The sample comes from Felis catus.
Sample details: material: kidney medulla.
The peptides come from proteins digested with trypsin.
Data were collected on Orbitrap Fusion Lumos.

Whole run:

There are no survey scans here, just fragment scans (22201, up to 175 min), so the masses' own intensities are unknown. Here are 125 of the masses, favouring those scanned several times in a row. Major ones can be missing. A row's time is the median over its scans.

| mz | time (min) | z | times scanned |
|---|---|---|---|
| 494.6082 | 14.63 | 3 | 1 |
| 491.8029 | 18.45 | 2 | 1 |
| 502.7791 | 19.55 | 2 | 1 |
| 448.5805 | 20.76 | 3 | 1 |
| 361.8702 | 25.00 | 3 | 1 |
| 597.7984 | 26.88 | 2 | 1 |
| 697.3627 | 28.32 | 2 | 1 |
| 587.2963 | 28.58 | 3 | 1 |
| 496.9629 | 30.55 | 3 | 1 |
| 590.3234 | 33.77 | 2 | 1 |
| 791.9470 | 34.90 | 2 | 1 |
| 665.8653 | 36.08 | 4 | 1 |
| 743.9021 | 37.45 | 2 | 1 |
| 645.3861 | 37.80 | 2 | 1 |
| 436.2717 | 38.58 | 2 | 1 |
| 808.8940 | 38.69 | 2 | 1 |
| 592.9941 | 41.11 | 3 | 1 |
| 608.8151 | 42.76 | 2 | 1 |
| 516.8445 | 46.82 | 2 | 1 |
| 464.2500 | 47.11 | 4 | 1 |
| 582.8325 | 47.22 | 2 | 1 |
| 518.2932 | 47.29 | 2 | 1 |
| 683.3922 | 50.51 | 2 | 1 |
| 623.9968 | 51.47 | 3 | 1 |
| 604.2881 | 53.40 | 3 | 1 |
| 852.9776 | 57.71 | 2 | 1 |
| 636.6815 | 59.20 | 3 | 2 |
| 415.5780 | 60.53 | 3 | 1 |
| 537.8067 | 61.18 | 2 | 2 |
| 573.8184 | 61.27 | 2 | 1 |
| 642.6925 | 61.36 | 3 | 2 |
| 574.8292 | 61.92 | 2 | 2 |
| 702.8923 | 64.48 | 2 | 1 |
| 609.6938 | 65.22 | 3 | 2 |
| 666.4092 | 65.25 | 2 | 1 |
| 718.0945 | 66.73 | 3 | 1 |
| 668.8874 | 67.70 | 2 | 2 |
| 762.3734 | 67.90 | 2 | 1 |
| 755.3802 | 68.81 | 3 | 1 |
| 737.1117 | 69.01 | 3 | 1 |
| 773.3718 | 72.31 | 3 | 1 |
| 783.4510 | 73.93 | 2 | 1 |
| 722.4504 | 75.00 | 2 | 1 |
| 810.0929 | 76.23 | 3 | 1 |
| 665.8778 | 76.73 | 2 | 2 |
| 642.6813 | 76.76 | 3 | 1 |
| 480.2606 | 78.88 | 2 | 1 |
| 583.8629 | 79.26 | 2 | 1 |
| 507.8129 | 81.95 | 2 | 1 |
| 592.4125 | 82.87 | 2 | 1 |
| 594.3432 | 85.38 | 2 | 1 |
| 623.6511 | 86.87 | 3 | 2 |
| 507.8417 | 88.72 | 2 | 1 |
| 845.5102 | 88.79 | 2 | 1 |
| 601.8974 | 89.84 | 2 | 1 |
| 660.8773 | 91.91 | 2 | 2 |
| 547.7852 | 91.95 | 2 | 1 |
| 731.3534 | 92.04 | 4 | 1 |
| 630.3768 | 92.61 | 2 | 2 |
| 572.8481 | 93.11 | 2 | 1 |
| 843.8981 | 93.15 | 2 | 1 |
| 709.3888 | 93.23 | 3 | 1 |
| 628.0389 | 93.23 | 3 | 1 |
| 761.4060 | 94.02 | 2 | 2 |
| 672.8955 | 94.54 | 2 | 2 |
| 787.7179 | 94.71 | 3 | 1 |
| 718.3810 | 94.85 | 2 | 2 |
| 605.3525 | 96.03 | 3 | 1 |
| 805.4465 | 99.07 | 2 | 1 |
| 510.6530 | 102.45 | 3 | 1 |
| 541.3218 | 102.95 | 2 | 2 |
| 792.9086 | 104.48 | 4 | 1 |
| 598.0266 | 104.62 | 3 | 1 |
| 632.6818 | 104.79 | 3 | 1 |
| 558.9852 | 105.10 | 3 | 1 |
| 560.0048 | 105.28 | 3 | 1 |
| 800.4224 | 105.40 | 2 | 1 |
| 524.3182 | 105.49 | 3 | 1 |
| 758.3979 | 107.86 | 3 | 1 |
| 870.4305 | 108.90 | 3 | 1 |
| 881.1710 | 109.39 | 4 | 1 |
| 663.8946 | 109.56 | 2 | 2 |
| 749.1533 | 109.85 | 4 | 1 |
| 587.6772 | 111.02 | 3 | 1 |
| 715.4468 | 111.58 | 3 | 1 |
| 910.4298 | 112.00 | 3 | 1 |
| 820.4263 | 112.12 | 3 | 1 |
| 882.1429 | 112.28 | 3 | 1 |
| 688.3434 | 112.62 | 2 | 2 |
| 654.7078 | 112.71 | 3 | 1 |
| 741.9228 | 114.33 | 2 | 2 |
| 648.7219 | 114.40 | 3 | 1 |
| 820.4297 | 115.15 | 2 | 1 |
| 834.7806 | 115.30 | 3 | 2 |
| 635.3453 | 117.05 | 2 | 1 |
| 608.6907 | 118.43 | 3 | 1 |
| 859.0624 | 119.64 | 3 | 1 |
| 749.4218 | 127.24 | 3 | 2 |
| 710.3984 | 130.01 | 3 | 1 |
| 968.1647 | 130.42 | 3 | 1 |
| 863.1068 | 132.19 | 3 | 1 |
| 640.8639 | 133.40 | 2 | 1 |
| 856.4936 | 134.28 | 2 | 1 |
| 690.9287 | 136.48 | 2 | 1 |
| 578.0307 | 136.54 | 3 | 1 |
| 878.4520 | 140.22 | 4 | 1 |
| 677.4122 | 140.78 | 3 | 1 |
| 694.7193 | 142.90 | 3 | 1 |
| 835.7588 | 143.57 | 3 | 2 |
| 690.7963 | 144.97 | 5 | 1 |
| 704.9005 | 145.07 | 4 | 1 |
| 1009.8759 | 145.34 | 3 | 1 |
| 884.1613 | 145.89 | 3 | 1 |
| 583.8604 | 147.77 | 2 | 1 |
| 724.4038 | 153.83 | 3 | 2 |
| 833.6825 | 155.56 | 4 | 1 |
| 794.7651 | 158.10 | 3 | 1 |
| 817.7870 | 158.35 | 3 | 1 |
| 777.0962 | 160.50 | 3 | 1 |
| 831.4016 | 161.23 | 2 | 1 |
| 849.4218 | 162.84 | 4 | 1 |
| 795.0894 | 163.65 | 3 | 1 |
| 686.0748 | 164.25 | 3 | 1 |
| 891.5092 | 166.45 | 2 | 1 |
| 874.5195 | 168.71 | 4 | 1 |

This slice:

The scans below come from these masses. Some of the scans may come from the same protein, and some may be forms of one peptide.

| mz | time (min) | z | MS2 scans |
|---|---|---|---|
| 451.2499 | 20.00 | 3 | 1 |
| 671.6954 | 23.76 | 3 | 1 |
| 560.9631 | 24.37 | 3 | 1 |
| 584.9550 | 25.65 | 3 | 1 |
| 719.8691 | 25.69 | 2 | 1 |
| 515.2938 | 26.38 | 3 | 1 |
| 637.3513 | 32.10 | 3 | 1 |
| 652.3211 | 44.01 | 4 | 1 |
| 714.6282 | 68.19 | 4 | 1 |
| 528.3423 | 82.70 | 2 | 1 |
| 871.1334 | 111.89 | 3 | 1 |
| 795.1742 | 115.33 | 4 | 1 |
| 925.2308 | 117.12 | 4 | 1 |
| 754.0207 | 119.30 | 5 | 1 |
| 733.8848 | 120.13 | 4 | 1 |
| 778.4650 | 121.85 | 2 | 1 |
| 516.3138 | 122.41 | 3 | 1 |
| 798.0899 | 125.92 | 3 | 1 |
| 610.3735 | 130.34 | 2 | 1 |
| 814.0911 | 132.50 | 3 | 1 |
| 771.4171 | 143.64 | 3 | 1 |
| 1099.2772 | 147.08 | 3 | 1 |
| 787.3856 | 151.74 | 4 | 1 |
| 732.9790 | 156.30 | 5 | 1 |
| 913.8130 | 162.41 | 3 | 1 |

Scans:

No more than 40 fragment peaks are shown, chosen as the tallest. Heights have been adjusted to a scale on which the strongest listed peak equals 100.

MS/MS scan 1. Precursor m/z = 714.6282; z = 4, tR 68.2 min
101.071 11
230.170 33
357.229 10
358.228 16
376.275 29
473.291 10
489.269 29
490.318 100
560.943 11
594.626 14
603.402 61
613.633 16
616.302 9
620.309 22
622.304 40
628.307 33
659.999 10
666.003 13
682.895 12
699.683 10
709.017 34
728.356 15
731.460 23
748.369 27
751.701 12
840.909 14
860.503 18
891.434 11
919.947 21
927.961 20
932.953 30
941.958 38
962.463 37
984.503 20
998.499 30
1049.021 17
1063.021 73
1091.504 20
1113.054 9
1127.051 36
Candidate peptides: {"[+229.1629]-QMMQVDEHARPQTTLEQLNK[+229.1629]": 0.99}
Source protein: Acetyl-CoA acyltransferase 2 (ACAA2, A0ABI7Y556)
Annotated peaks:
m/z 490.318: y2
m/z 1063.021: b16(2+)
m/z 603.402: y3
m/z 941.958: b14(2+)
m/z 962.463: b6
m/z 1127.051: b17(2+)
m/z 709.017: b16(3+)
m/z 230.170: intact tag
m/z 628.307: b14(3+)
m/z 932.953: b14-18(2+)
m/z 998.499: b15(2+)
m/z 376.275: y1
m/z 489.269: b2
m/z 748.369: b4
m/z 731.460: y4
m/z 620.309: b3
m/z 1091.504: b7
m/z 860.503: y5
m/z 358.228: b1
m/z 728.356: b10(2+)
m/z 840.909: b12(2+)
m/z 594.626: b13(3+)
m/z 666.003: b15(3+)
m/z 751.701: b17(3+)
m/z 101.071: immonium Q
m/z 891.434: b13(2+)
m/z 560.943: b12(3+)
m/z 473.291: y2-17

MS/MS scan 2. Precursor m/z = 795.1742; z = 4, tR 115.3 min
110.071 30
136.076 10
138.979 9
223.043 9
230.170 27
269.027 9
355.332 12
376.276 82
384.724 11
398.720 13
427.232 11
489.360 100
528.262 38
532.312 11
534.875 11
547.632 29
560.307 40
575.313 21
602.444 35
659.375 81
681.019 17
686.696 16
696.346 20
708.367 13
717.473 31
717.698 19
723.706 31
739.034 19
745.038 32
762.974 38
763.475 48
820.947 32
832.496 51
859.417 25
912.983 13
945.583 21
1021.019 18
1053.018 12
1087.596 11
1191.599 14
Candidate peptides: {"[+229.1629]-AC[+57.0215]VVHGSDLK[+229.1629]DM[+15.9949]TSEQLDDILK[+229.1629]": 0.99}
Source protein: Sodium/potassium-transporting ATPase subunit alpha (ATP1A1, A0ABI8A2Q4)
Annotated peaks:
m/z 489.360: y2
m/z 376.276: y1
m/z 659.375: b4
m/z 832.496: y5
m/z 560.307: b3
m/z 528.262: b8(2+)
m/z 602.444: y3
m/z 745.038: b16(3+)
m/z 820.947: b11(2+)
m/z 717.473: y4
m/z 110.071: immonium H
m/z 547.632: b11(3+)
m/z 230.170: intact tag
m/z 859.417: b19(3+)
m/z 945.583: y6
m/z 398.720: b5(2+)
m/z 1053.018: b15(2+)
m/z 532.312: a3
m/z 427.232: b6(2+)

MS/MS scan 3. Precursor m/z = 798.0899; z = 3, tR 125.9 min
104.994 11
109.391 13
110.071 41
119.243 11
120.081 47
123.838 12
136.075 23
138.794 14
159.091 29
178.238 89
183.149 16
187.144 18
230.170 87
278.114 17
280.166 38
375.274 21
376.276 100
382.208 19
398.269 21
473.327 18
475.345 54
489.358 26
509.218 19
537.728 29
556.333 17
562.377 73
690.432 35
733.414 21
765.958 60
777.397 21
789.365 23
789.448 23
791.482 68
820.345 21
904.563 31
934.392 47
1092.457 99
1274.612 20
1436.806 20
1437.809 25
Candidate peptides: {"REEEEFNTGPLSVLTQSVK[+229.1629]": 0.99}
Source protein: Small nuclear ribonucleoprotein Sm D2 (SNRPD2, A0ABI8AJU5)
Annotated peaks:
m/z 376.276: y1
m/z 1092.457: b9
m/z 230.170: intact tag
m/z 562.377: y3
m/z 791.482: y5
m/z 475.345: y2
m/z 934.392: b7
m/z 120.081: immonium F
m/z 690.432: y4
m/z 904.563: y6
m/z 537.728: b9-18(2+)
m/z 820.345: b6
m/z 509.218: b8-18(2+)

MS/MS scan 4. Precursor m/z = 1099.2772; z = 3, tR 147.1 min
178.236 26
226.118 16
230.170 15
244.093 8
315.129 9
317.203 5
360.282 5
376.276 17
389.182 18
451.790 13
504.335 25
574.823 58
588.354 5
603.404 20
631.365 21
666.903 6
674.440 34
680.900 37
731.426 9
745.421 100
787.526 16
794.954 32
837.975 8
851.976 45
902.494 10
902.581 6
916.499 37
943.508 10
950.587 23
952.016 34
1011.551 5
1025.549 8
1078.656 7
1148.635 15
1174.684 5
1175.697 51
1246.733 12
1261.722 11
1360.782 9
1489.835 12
Candidate peptides: {"[+229.1629]-SLK[+229.1629]DMDLVEVNEAFAPQYLAVQK[+229.1629]": 0.99}
Source protein: Acetyl-CoA acyltransferase 2 (ACAA2, A0ABI7Y556)
Annotated peaks:
m/z 745.421: b9(2+)
m/z 574.823: b6(2+)
m/z 1175.697: y8
m/z 851.976: b11(2+)
m/z 680.900: b8(2+)
m/z 916.499: b12(2+)
m/z 674.440: y4
m/z 952.016: b13(2+)
m/z 794.954: b10(2+)
m/z 504.335: y2
m/z 950.587: y6
m/z 631.365: b7(2+)
m/z 603.404: y3
m/z 389.182: int. PQY
m/z 376.276: y1
m/z 226.118: int. PQ
m/z 787.526: y5
m/z 230.170: intact tag
m/z 1148.635: b6
m/z 451.790: b4(2+)
m/z 1489.835: b9
m/z 1246.733: y9
m/z 1261.722: b7
m/z 943.508: b13-17(2+)
m/z 315.129: int. NEA
m/z 1360.782: b8
m/z 244.093: int. NE
m/z 1025.549: b14(2+)
m/z 1078.656: y7
m/z 588.354: y8(2+)
m/z 317.203: b1

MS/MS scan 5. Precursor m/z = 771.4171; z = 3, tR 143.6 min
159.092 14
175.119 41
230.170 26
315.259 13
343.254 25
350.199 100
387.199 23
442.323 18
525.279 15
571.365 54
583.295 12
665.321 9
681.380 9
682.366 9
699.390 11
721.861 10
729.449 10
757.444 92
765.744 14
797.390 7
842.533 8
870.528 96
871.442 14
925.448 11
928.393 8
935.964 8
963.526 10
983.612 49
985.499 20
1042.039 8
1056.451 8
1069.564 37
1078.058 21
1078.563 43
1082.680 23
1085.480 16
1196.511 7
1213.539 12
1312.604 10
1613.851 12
Candidate peptides: {"[+229.1629]-LVEWIIVQC[+57.0215]GADVGRPDR": 0.99}
Source protein: Transgelin (TAGLN, A0ABI8ADB1)
Annotated peaks:
m/z 350.199: y6(2+)
m/z 870.528: b5
m/z 757.444: b4
m/z 571.365: b3
m/z 983.612: b6
m/z 175.119: y1
m/z 1069.564: b17(2+)
m/z 230.170: intact tag
m/z 343.254: b1
m/z 1082.680: b7
m/z 387.199: y3
m/z 985.499: y17(2+)
m/z 442.323: b2
m/z 1085.480: y10-17
m/z 871.442: y15(2+)
m/z 159.092: immonium W
m/z 765.744: prec-17(3+)
m/z 315.259: a1
m/z 1213.539: y11-17
m/z 583.295: y5-17
m/z 1613.851: b12
m/z 925.448: y9-17
m/z 699.390: y6
m/z 963.526: b15(2+)
m/z 729.449: a4
m/z 721.861: y13(2+)
m/z 1312.604: y12-17
m/z 665.321: y12(2+)
m/z 682.366: y6-17
m/z 681.380: y6-18
m/z 935.964: y16(2+)
m/z 842.533: a5
m/z 797.390: y7-17

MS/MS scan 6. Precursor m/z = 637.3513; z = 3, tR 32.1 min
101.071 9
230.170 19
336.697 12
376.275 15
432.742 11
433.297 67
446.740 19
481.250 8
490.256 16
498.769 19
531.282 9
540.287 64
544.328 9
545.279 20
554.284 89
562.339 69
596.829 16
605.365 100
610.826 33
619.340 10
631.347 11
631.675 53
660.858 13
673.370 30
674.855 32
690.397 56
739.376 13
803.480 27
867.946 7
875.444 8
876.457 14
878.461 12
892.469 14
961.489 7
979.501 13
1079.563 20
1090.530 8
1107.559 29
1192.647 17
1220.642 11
Candidate peptides: {"[+229.1629]-REFTESQLQEGK[+229.1629]": 0.99}
Source protein: Transgelin (TAGLN, A0ABI8ADB1)
Annotated peaks:
m/z 554.284: b7(2+)
m/z 562.339: y3
m/z 433.297: y2
m/z 690.397: y4
m/z 631.675: prec-17(3+)
m/z 610.826: b8(2+)
m/z 674.855: b9(2+)
m/z 673.370: y4-17
m/z 1107.559: b7
m/z 803.480: y5
m/z 545.279: b7-18(2+)
m/z 1079.563: a7
m/z 230.170: intact tag
m/z 446.740: b5(2+)
m/z 1192.647: a8
m/z 490.256: b6(2+)
m/z 376.275: y1
m/z 892.469: b5
m/z 979.501: b6
m/z 739.376: b10(2+)
m/z 336.697: y4-18(2+)
m/z 631.347: prec-18(3+)
m/z 1220.642: b8
m/z 544.328: y3-18
m/z 101.071: immonium Q
m/z 481.250: b6-18(2+)
m/z 875.444: b5-17
m/z 1090.530: b7-17
m/z 961.489: b6-18

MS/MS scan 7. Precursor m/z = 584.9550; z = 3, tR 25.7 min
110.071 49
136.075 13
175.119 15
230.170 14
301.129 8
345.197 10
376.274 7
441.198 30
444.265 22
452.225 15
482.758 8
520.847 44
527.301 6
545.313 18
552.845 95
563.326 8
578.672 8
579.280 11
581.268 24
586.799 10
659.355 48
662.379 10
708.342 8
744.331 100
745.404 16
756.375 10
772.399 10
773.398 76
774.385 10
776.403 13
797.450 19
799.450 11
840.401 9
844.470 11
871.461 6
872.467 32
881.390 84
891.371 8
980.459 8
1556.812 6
Candidate peptides: {"[+229.1629]-DVTNNVHYENYR": 0.99}
Source protein: Septin (SEPTIN7, A0ABI7WKN7)
Annotated peaks:
m/z 744.331: y5
m/z 881.390: y6
m/z 773.398: b5
m/z 110.071: immonium H
m/z 659.355: b4
m/z 872.467: b6
m/z 441.198: y6(2+)
m/z 581.268: y4
m/z 444.265: b2
m/z 545.313: b3
m/z 745.404: a5
m/z 452.225: y3
m/z 175.119: y1
m/z 230.170: intact tag
m/z 136.075: immonium Y
m/z 579.280: prec-17(3+)
m/z 844.470: a6
m/z 586.799: b8(2+)
m/z 756.375: b5-17
m/z 345.197: b1
m/z 301.129: int. HY
m/z 980.459: y7
m/z 708.342: b10(2+)
m/z 527.301: b3-18

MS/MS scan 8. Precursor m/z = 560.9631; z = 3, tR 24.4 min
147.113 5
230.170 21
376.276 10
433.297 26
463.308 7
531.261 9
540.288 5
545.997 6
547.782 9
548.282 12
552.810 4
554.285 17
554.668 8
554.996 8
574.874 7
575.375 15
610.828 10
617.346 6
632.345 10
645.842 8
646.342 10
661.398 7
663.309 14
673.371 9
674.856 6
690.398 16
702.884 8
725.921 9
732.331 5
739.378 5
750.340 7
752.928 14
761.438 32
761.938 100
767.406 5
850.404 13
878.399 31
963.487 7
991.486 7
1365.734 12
Against scan 6, this peptide measures about 229.16 Da lighter. The peaks in common include scan 6's y1, y2 and y4. Moved by the same mass: that scan's b5 to 663.309, b6 to 750.340, b7 to 878.399, b8 to 991.486.
Candidate peptides: {"REFTESQLQEGK[+229.1629]": 0.99}
Source protein: Transgelin (TAGLN, A0ABI8ADB1)
Annotated peaks:
m/z 878.399: b7
m/z 433.297: y2
m/z 230.170: intact tag
m/z 690.398: y4
m/z 663.309: b5
m/z 850.404: a7
m/z 376.276: y1
m/z 673.371: y4-17
m/z 963.487: a8
m/z 991.486: b8
m/z 750.340: b6
m/z 732.331: b6-18

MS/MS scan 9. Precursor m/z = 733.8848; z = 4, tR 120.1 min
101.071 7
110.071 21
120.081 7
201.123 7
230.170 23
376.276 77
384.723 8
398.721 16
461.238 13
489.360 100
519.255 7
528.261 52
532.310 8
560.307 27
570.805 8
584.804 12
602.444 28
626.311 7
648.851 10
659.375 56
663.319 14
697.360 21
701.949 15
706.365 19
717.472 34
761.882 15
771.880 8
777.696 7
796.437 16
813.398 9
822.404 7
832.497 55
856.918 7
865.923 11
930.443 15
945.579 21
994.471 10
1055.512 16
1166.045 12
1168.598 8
Compared with scan 2, this peptide measures about 245.16 Da lighter. Recurring here: scan 2's y1, y2, y3, y4, y5 and y6. Moved by the same mass, divided by the ion's charge: that scan's b15(2+) to 930.443, b16(3+) to 663.319, b19(3+) to 777.696.
Candidate peptides: {"AC[+57.0215]VVHGSDLK[+229.1629]DMTSEQLDDILK[+229.1629]": 0.99}
Source protein: Sodium/potassium-transporting ATPase subunit alpha (ATP1A1, A0ABI8A2Q4)
Annotated peaks:
m/z 489.360: y2
m/z 376.276: y1
m/z 832.497: y5
m/z 717.472: y4
m/z 602.444: y3
m/z 230.170: intact tag
m/z 110.071: immonium H
m/z 945.579: y6
m/z 697.360: b11-18(2+)
m/z 706.365: b11(2+)
m/z 930.443: b15(2+)
m/z 663.319: b16(3+)
m/z 1166.045: b19(2+)
m/z 865.923: b14(2+)
m/z 994.471: b16(2+)
m/z 648.851: b10(2+)
m/z 813.398: b13-18(2+)
m/z 771.880: b12(2+)
m/z 101.071: immonium Q
m/z 777.696: b19(3+)
m/z 822.404: b13(2+)
m/z 856.918: b14-18(2+)

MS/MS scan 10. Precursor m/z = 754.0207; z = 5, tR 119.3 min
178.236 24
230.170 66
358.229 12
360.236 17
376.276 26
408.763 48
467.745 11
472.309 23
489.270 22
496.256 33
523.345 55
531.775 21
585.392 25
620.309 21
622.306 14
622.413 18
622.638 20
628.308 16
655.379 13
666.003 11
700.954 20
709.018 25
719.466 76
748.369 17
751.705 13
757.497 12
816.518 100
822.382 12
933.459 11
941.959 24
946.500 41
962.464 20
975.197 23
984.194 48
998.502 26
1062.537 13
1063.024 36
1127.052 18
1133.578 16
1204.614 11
Relative to scan 1, the neutral mass is about 910.58 Da heavier. Shared peaks include scan 1's b14(3+), b15(2+), b15(3+), b16(2+), b16(3+), b17(2+), b17(3+) and y1.
Candidate peptides: {"[+229.1629]-QMMQVDEHARPQTTLEQLNK[+229.1629]LPPVFK[+229.1629]": 0.99}
Source protein: Acetyl-CoA acyltransferase 2 (ACAA2, A0ABI7Y556)
Annotated peaks:
m/z 816.518: y5
m/z 719.466: y4
m/z 230.170: intact tag
m/z 523.345: y2
m/z 408.763: y5(2+)
m/z 984.194: b21(3+)
m/z 946.500: b20(3+)
m/z 1063.024: b16(2+)
m/z 376.276: y1
m/z 998.502: b15(2+)
m/z 585.392: int. LNK[+229.1629]
m/z 709.018: b16(3+)
m/z 941.959: b14(2+)
m/z 472.309: int. NK[+229.1629]
m/z 489.270: b2
m/z 620.309: b3
m/z 962.464: b6
m/z 700.954: y8(2+)
m/z 1127.052: b17(2+)
m/z 622.413: y3
m/z 748.369: b4
m/z 360.236: y4(2+)
m/z 628.308: b14(3+)
m/z 751.705: b17(3+)
m/z 358.229: b1
m/z 757.497: y9(2+)
m/z 666.003: b15(3+)

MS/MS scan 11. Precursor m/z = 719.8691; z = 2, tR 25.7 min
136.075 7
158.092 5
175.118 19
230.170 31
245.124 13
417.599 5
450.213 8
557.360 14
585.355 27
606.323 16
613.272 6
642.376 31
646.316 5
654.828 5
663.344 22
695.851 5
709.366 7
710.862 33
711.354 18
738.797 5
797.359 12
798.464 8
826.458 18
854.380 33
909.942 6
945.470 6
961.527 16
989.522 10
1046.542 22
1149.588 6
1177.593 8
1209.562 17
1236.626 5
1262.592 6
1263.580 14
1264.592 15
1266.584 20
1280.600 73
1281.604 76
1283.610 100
Candidate peptides: {"[+42.0106]-ANK[+229.1629]GPSYGMSR": 0.99}
Source protein: Transgelin (TAGLN, A0ABI8ADB1)
Annotated peaks:
m/z 710.862: prec-18(2+)
m/z 854.380: y8
m/z 230.170: intact tag
m/z 642.376: b4
m/z 585.355: b3
m/z 1046.542: b8
m/z 663.344: y10(2+)
m/z 175.118: y1
m/z 826.458: b6
m/z 711.354: prec-17(2+)
m/z 606.323: y9(2+)
m/z 961.527: a7
m/z 557.360: a3
m/z 245.124: y2-17
m/z 797.359: y7
m/z 989.522: b7
m/z 450.213: y4
m/z 798.464: a6
m/z 1177.593: b9
m/z 136.075: immonium Y
m/z 1149.588: a9
m/z 613.272: y5
m/z 654.828: y10-17(2+)
m/z 158.092: y1-17

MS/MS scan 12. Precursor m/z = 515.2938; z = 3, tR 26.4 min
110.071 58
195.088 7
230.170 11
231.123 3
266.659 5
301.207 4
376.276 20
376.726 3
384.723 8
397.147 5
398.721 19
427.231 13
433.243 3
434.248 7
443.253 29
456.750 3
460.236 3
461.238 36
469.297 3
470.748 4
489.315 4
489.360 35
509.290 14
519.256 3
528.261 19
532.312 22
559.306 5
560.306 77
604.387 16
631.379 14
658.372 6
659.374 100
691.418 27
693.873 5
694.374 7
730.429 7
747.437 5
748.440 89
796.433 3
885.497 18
Against scan 2, the neutral mass is about 1633.81 Da lighter. Shared peaks include scan 2's b3, b4, b5(2+), b6(2+), b8(2+), y1 and y2.
Candidate peptides: {"[+229.1629]-AC[+57.0215]VVHGSDLK[+229.1629]": 0.99}
Source protein: Sodium/potassium-transporting ATPase subunit alpha (ATP1A1, A0ABI8A2Q4)
Annotated peaks:
m/z 659.374: b4
m/z 748.440: y5
m/z 560.306: b3
m/z 110.071: immonium H
m/z 461.238: b2
m/z 489.360: y2
m/z 443.253: y6(2+)
m/z 691.418: y4
m/z 532.312: a3
m/z 376.276: y1
m/z 398.721: b5(2+)
m/z 528.261: b8(2+)
m/z 885.497: y6
m/z 604.387: y3
m/z 631.379: a4
m/z 509.290: prec-18(3+)
m/z 427.231: b6(2+)
m/z 230.170: intact tag
m/z 195.088: int. HG
m/z 434.248: y6-18(2+)
m/z 730.429: y5-18
m/z 397.147: int. HGSD
m/z 470.748: b7(2+)
m/z 301.207: b1
m/z 433.243: a2
m/z 519.256: b8-18(2+)
m/z 796.433: b5

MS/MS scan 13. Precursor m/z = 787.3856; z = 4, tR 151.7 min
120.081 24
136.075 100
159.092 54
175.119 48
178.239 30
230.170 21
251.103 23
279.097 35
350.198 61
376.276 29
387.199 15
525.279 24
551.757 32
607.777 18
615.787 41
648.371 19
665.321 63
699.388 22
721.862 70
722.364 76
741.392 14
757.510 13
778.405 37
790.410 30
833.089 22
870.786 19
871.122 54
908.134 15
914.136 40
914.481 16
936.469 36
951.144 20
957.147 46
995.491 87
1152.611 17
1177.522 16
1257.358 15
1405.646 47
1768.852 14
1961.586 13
Compared with scan 5, this peptide measures about 834.28 Da heavier. Shared peaks include scan 5's y1, y3, y6, y6(2+), y12(2+) and y13(2+). Moved by the same mass: scan 5's b3 to 1405.646 (b11 here).
Candidate peptides: {"YDEELEERLVEWIIVQC[+57.0215]GADVGRPDR": 0.99}
Source protein: Transgelin (TAGLN, A0ABI8ADB1)
Annotated peaks:
m/z 136.075: immonium Y
m/z 722.364: y13(2+) isotope
m/z 721.862: y13(2+)
m/z 665.321: y12(2+)
m/z 350.198: y6(2+)
m/z 159.092: immonium W
m/z 871.122: y22(3+) isotope
m/z 175.119: y1
m/z 1405.646: b11
m/z 615.787: y11(2+)
m/z 778.405: y14(2+)
m/z 279.097: b2
m/z 551.757: y10(2+)
m/z 251.103: a2
m/z 833.089: y21(3+)
m/z 699.388: y6
m/z 870.786: y22(3+)
m/z 387.199: y3

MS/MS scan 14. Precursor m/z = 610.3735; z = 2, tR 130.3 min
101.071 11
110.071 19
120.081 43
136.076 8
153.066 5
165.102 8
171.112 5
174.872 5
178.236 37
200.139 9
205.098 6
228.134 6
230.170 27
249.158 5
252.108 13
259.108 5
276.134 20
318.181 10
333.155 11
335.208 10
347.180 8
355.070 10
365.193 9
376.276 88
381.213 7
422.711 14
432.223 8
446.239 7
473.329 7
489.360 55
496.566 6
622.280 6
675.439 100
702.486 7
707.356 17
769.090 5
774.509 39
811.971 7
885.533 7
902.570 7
Candidate peptides: {"LGFQVWLK[+229.1629]": 0.99}
Source protein: Transgelin (TAGLN, A0ABI8ADB1)
Annotated peaks:
m/z 675.439: y3
m/z 376.276: y1
m/z 489.360: y2
m/z 120.081: immonium F
m/z 774.509: y4
m/z 230.170: intact tag
m/z 276.134: int. FQ
m/z 333.155: int. GFQ
m/z 101.071: immonium Q
m/z 318.181: b3
m/z 200.139: int. QV-28
m/z 432.223: int. GFQV
m/z 885.533: y5-17
m/z 902.570: y5
m/z 446.239: b4
m/z 228.134: int. QV
m/z 205.098: int. GF
m/z 171.112: b2

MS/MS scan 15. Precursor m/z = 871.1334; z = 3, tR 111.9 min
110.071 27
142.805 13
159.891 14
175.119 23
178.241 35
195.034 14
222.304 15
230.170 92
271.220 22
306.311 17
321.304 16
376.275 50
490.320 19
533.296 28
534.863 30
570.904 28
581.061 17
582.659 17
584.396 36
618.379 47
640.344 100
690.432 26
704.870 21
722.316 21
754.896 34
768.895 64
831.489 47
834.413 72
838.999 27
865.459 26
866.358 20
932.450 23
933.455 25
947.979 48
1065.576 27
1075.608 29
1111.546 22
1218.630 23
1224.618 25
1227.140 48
Candidate peptides: {"[+229.1629]-MSMK[+229.1629]EVDEQMLNVQNK[+229.1629]": 0.99}
Source protein: Tubulin beta chain (TUBB4B, A0ABI8AL25)
Annotated peaks:
m/z 640.344: b7(2+)
m/z 230.170: intact tag
m/z 834.413: b10(2+)
m/z 768.895: b9(2+)
m/z 376.275: y1
m/z 947.979: b12(2+)
m/z 831.489: y5
m/z 618.379: y3
m/z 1075.608: y7
m/z 533.296: b5(2+)
m/z 1065.576: b5
m/z 865.459: prec-17(3+)
m/z 704.870: b8(2+)
m/z 490.320: y2

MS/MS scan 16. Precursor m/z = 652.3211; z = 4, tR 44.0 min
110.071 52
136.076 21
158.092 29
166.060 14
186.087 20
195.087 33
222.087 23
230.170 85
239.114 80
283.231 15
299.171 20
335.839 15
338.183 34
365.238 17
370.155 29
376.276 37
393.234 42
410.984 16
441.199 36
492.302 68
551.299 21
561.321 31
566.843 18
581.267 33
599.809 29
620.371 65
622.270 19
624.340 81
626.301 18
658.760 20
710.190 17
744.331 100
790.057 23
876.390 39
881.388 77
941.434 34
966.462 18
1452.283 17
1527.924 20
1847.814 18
Relative to scan 7, the neutral mass is about 853.41 Da heavier. Recurring here: that scan's y4, y5, y6 and y6(2+).
Candidate peptides: {"THMQDLK[+229.1629]DVTNNVHYENYR": 0.90}
Source protein: Septin (SEPTIN7, A0ABI7WKN7)
Annotated peaks:
m/z 744.331: y5
m/z 230.170: intact tag
m/z 239.114: b2
m/z 881.388: y6
m/z 110.071: immonium H
m/z 441.199: y6(2+)
m/z 338.183: y2
m/z 581.267: y4
m/z 158.092: y1-17
m/z 599.809: b8(2+)
m/z 370.155: b3
m/z 790.057: y17(3+)
m/z 136.076: immonium Y

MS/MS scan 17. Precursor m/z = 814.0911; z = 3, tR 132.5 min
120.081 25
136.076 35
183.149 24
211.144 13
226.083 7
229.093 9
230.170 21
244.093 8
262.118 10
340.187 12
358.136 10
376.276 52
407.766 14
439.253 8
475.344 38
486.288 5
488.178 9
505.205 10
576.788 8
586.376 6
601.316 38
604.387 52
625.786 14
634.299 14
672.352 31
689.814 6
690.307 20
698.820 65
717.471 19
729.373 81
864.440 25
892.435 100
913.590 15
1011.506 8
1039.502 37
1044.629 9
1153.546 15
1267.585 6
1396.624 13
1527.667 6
Candidate peptides: {"[+229.1629]-AANDAGYFNNEMVPIEVK[+229.1629]": 0.99}
Source protein: Acetyl-CoA acyltransferase 2 (ACAA2, A0ABI7Y556)
Annotated peaks:
m/z 892.435: b7
m/z 729.373: b6
m/z 604.387: y3
m/z 376.276: y1
m/z 475.344: y2
m/z 601.316: b4
m/z 1039.502: b8
m/z 136.076: immonium Y
m/z 672.352: b5
m/z 864.440: a7
m/z 120.081: immonium F
m/z 183.149: int. PI-28
m/z 230.170: intact tag
m/z 717.471: y4
m/z 913.590: y6
m/z 1153.546: b9
m/z 407.766: y5(2+)
m/z 211.144: int. PI
m/z 1396.624: b11
m/z 340.187: int. PIE
m/z 505.205: int. FNNE
m/z 262.118: int. FN
m/z 358.136: int. NNE
m/z 1044.629: y7
m/z 229.093: int. NN
m/z 439.253: int. VPIE
m/z 1011.506: a8
m/z 244.093: int. NE
m/z 226.083: int. NE-18
m/z 1527.667: b12
m/z 586.376: y3-18
m/z 1267.585: b10
m/z 486.288: b3

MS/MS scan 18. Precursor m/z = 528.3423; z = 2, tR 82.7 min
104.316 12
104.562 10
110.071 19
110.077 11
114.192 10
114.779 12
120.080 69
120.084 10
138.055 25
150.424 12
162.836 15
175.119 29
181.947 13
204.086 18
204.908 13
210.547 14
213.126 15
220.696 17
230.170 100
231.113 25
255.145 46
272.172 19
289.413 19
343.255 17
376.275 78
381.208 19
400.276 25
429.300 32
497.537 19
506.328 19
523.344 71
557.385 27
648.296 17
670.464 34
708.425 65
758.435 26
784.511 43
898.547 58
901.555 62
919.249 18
Candidate peptides: {"[+229.1629]-LTLLNPR": 0.65}
Source protein: ATP-citrate synthase (ACLY, A0ABI8A244), if the peptide is right
Annotated peaks:
m/z 230.170: intact tag
m/z 255.145: y2-17
m/z 784.511: b5
m/z 670.464: b4
m/z 175.119: y1
m/z 557.385: b3
m/z 272.172: y2
m/z 343.255: b1

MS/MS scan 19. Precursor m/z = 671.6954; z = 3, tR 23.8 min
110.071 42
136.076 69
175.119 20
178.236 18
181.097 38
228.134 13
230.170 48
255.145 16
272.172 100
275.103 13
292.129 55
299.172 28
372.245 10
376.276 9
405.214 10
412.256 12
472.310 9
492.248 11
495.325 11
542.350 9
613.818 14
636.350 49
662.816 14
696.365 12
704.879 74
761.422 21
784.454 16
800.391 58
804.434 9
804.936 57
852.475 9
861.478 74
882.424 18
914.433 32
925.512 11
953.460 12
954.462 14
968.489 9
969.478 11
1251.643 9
Candidate peptides: {"YQLSIHK[+229.1629]NPNTSEPR": 0.99}
Source protein: Sodium/potassium-transporting ATPase subunit alpha (ATP1A1, A0ABI8A2Q4)
Annotated peaks:
m/z 272.172: y2
m/z 704.879: y10(2+)
m/z 861.478: y13(2+)
m/z 136.076: immonium Y
m/z 800.391: y7
m/z 804.936: y12(2+)
m/z 292.129: b2
m/z 636.350: y9(2+)
m/z 230.170: intact tag
m/z 110.071: immonium H
m/z 914.433: y8
m/z 761.422: y11(2+)
m/z 175.119: y1
m/z 255.145: y2-17
m/z 275.103: b2-17
m/z 696.365: y10-17(2+)
m/z 492.248: b4
m/z 925.512: y14(2+)
m/z 495.325: int. HK[+229.1629]
m/z 405.214: b3
m/z 852.475: y13-18(2+)
m/z 472.310: int. K[+229.1629]N

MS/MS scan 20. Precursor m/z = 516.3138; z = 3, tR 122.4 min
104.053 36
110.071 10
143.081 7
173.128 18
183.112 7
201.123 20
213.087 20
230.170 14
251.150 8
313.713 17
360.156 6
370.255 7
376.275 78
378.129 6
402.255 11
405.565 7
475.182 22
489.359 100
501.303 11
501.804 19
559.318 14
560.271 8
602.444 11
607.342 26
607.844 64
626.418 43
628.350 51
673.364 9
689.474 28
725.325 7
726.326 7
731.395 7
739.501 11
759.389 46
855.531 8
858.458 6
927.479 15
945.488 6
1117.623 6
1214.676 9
Candidate peptides: {"[+229.1629]-ATPEMVSLLK[+229.1629]": 0.99}
Source protein: Glutaryl-CoA dehydrogenase, mitochondrial (GCDH, A0ABI8ART4)
Annotated peaks:
m/z 489.359: y2
m/z 376.275: y1
m/z 628.350: b4
m/z 759.389: b5
m/z 104.053: immonium M
m/z 689.474: y4
m/z 201.123: int. SL
m/z 173.128: int. SL-28
m/z 927.479: b7-18
m/z 230.170: intact tag
m/z 602.444: y3
m/z 402.255: b2
m/z 183.112: int. SL-18
m/z 731.395: a5
m/z 945.488: b7
m/z 360.156: int. EMV
m/z 858.458: b6

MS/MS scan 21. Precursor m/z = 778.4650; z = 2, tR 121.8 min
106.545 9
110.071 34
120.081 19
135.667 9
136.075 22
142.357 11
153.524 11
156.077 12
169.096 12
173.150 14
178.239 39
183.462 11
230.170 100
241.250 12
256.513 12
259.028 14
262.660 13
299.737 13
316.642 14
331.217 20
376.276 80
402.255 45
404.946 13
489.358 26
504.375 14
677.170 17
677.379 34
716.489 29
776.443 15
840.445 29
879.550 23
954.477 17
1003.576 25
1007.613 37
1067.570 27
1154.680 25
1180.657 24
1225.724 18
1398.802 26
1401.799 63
Candidate peptides: {"[+229.1629]-TAFGAYGGLLK[+229.1629]": 0.99}
Source protein: Acetyl-CoA acyltransferase 2 (ACAA2, A0ABI7Y556)
Annotated peaks:
m/z 230.170: intact tag
m/z 376.276: y1
m/z 402.255: b2
m/z 1007.613: y8
m/z 677.379: b5
m/z 840.445: b6
m/z 716.489: y5
m/z 1067.570: b9
m/z 489.358: y2
m/z 1154.680: y9
m/z 1180.657: b10
m/z 879.550: y6
m/z 136.075: immonium Y
m/z 331.217: b1
m/z 120.081: immonium F
m/z 1225.724: y10
m/z 954.477: b8

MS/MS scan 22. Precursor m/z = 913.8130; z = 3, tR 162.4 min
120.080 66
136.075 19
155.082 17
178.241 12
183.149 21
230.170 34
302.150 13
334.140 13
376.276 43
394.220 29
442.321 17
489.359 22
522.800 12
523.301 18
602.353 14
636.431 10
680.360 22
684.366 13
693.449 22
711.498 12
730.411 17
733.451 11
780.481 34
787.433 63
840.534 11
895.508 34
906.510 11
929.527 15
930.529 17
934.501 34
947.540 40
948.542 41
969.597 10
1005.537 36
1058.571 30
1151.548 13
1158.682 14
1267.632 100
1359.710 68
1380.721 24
Candidate peptides: {"[+229.1629]-VLC[+57.0215]QGFAFDIPGFYDSGFLK[+229.1629]": 0.99}
Source protein: N-ribosyldihydronicotinamide:quinone dehydrogenase 2 (NQO2, A0ABI7XSZ0)
Annotated peaks:
m/z 1267.632: b9
m/z 1359.710: y10
m/z 120.080: immonium F
m/z 787.433: b5
m/z 376.276: y1
m/z 1005.537: b7
m/z 934.501: b6
m/z 780.481: y5
m/z 895.508: y6
m/z 230.170: intact tag
m/z 1058.571: y7
m/z 1380.721: b10
m/z 489.359: y2
m/z 680.360: y10(2+)
m/z 693.449: y4
m/z 136.075: immonium Y
m/z 442.321: b2
m/z 155.082: int. PG
m/z 730.411: b4
m/z 602.353: b3
m/z 302.150: int. PGF
m/z 334.140: int. AFD
m/z 906.510: a6
m/z 636.431: y3

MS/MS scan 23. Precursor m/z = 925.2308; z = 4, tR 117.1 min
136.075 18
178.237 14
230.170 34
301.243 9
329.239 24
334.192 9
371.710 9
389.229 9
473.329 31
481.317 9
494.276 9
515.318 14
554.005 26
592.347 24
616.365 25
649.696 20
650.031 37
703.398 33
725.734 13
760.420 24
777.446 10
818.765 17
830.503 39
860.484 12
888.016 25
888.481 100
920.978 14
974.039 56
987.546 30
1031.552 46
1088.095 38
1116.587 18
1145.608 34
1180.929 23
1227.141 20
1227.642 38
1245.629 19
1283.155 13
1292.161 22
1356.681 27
Candidate peptides: {"[+229.1629]-VWTSGQVEEYDLDGDDINSRVEMK[+229.1629]PK[+229.1629]": 0.99}
Source protein: Aquaporin-1 (AQP1, A0ABI7XLC5)
Annotated peaks:
m/z 888.481: b6
m/z 974.039: y13(2+)
m/z 1031.552: y14(2+)
m/z 830.503: y10(2+)
m/z 1227.642: y17(2+) isotope
m/z 1088.095: y15(2+)
m/z 650.031: y13(3+) isotope
m/z 230.170: intact tag
m/z 1145.608: y16(2+)
m/z 703.398: b4
m/z 473.329: y2
m/z 987.546: b7
m/z 554.005: y10(3+)
m/z 888.016: y11(2+)
m/z 616.365: b3
m/z 592.347: y11(3+)
m/z 760.420: b5
m/z 329.239: b1
m/z 649.696: y13(3+)
m/z 1227.141: y17(2+)
m/z 1245.629: b9
m/z 136.075: immonium Y
m/z 1116.587: b8
m/z 515.318: b2
m/z 920.978: prec-17(4+)
m/z 1283.155: y18-17(2+)
m/z 725.734: y15(3+)
m/z 860.484: a6
m/z 301.243: a1
m/z 481.317: y4(2+)

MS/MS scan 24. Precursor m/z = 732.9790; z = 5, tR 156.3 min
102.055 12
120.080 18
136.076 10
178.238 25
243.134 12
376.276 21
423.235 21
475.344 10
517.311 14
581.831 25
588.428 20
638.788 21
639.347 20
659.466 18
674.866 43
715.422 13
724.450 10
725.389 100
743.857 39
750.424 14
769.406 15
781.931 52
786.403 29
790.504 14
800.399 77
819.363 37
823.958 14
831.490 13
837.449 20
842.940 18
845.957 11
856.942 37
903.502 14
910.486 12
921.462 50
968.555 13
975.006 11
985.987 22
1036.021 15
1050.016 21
Candidate peptides: {"SSRPEFDWRDPLLLEEQLTADEILIRDTFR": 0.90}
Source protein: Glutaryl-CoA dehydrogenase, mitochondrial (GCDH, A0ABI8ART4)
Annotated peaks:
m/z 725.389: y12(2+)
m/z 800.399: b13(2+)
m/z 781.931: y13(2+)
m/z 921.462: b15(2+)
m/z 674.866: y11(2+)
m/z 743.857: b12(2+)
m/z 856.942: b14(2+)
m/z 819.363: b7
m/z 581.831: y9(2+)
m/z 985.987: b16(2+)
m/z 423.235: y3
m/z 638.788: b10(2+)
m/z 1050.016: b17(2+)
m/z 837.449: y14-17(2+)
m/z 639.347: y10(2+)
m/z 120.080: immonium F
m/z 903.502: y7-17
m/z 517.311: y8(2+)
m/z 102.055: immonium E
m/z 910.486: y15(2+)
m/z 243.134: int. LE
m/z 975.006: y16(2+)
m/z 845.957: y14(2+)

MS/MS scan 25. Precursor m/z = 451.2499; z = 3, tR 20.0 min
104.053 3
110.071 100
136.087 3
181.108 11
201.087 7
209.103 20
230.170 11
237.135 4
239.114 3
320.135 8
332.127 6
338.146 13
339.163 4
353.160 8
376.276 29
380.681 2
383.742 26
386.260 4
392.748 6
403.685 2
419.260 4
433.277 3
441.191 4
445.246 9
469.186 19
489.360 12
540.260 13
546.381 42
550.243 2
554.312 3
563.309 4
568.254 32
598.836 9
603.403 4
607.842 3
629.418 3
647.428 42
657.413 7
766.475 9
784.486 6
Candidate peptides: {"HAEMVHTGLK[+229.1629]": 0.99}
Source protein: Adenylyl cyclase-associated protein (CAP1, A0ABI8AJ08)
Annotated peaks:
m/z 110.071: immonium H
m/z 647.428: y4
m/z 546.381: y3
m/z 568.254: b5
m/z 376.276: y1
m/z 383.742: y5-18(2+)
m/z 209.103: b2
m/z 469.186: b4
m/z 338.146: b3
m/z 540.260: a5
m/z 489.360: y2
m/z 230.170: intact tag
m/z 181.108: a2
m/z 445.246: prec-18(3+)
m/z 598.836: y9-18(2+)
m/z 766.475: y5-18
m/z 320.135: b3-18
m/z 353.160: b6(2+)
m/z 201.087: int. AE
m/z 332.127: int. AEM
m/z 392.748: y5(2+)
m/z 784.486: y5
m/z 441.191: a4
m/z 237.135: int. VH
m/z 629.418: y4-18
m/z 433.277: y6-18(2+)
m/z 239.114: int. HT
m/z 607.842: y9(2+)
m/z 104.053: immonium M
m/z 550.243: b5-18
m/z 403.685: b7(2+)

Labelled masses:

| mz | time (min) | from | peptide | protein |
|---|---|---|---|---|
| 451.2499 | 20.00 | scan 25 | HAEMVHTGLK[+229.1629] | CAP1 |
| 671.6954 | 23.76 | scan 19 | YQLSIHK[+229.1629]NPNTSEPR | ATP1A1 |
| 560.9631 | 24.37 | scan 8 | REFTESQLQEGK[+229.1629] | TAGLN |
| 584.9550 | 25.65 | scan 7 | [+229.1629]-DVTNNVHYENYR | SEPTIN7 |
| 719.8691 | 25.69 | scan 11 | [+42.0106]-ANK[+229.1629]GPSYGMSR | TAGLN |
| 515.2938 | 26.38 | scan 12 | [+229.1629]-AC[+57.0215]VVHGSDLK[+229.1629] | ATP1A1 |
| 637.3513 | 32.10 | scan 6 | [+229.1629]-REFTESQLQEGK[+229.1629] | TAGLN |
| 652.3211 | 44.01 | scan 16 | THMQDLK[+229.1629]DVTNNVHYENYR | SEPTIN7 |
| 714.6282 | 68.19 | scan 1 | [+229.1629]-QMMQVDEHARPQTTLEQLNK[+229.1629] | ACAA2 |
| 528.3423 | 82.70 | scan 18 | [+229.1629]-LTLLNPR (uncertain) | ACLY, if the peptide is right |
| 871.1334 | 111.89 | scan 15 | [+229.1629]-MSMK[+229.1629]EVDEQMLNVQNK[+229.1629] | TUBB4B |
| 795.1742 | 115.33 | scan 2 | [+229.1629]-AC[+57.0215]VVHGSDLK[+229.1629]DM[+15.9949]TSEQLDDILK[+229.1629] | ATP1A1 |
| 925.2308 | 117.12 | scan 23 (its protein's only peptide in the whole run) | [+229.1629]-VWTSGQVEEYDLDGDDINSRVEMK[+229.1629]PK[+229.1629] | AQP1 (rests on one peptide) |
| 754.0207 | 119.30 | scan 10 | [+229.1629]-QMMQVDEHARPQTTLEQLNK[+229.1629]LPPVFK[+229.1629] | ACAA2 |
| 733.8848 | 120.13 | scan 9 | AC[+57.0215]VVHGSDLK[+229.1629]DMTSEQLDDILK[+229.1629] | ATP1A1 |
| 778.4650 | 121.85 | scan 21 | [+229.1629]-TAFGAYGGLLK[+229.1629] | ACAA2 |
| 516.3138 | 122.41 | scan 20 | [+229.1629]-ATPEMVSLLK[+229.1629] | GCDH |
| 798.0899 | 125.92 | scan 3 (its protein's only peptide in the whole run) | REEEEFNTGPLSVLTQSVK[+229.1629] | SNRPD2 (rests on one peptide) |
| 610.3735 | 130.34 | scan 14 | LGFQVWLK[+229.1629] | TAGLN |
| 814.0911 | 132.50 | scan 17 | [+229.1629]-AANDAGYFNNEMVPIEVK[+229.1629] | ACAA2 |
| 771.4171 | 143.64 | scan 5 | [+229.1629]-LVEWIIVQC[+57.0215]GADVGRPDR | TAGLN |
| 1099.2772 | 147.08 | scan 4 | [+229.1629]-SLK[+229.1629]DMDLVEVNEAFAPQYLAVQK[+229.1629] | ACAA2 |
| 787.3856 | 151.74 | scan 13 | YDEELEERLVEWIIVQC[+57.0215]GADVGRPDR | TAGLN |
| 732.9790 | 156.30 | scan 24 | SSRPEFDWRDPLLLEEQLTADEILIRDTFR | GCDH |
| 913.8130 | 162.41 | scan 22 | [+229.1629]-VLC[+57.0215]QGFAFDIPGFYDSGFLK[+229.1629] | NQO2 |

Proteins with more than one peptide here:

- Scans 1, 4, 10, 17 and 21: 5 peptides of Acetyl-CoA acyltransferase 2 (ACAA2, A0ABI7Y556). These scans cover residues 15-25, 192-209, 215-240 and 310-332 of its 397 residues.
- Scans 2, 9, 12 and 19: 3 peptides of Sodium/potassium-transporting ATPase subunit alpha (ATP1A1, A0ABI8A2Q4). These scans cover residues 518-532 and 692-713 of its 1075 residues.
- Scans 5, 6, 8, 11, 13 and 14: 5 peptides of Transgelin (TAGLN, A0ABI8ADB1). These scans cover residues 31-41, 51-76, 79-86 and 190-201 of its 230 residues.
- Scans 7 and 16: 2 peptides of Septin (SEPTIN7, A0ABI7WKN7). These scans cover residues 292-310 of its 444 residues.
- Scans 20 and 24: 2 peptides of Glutaryl-CoA dehydrogenase, mitochondrial (GCDH, A0ABI8ART4). These scans cover residues 43-72 and 362-371 of its 438 residues.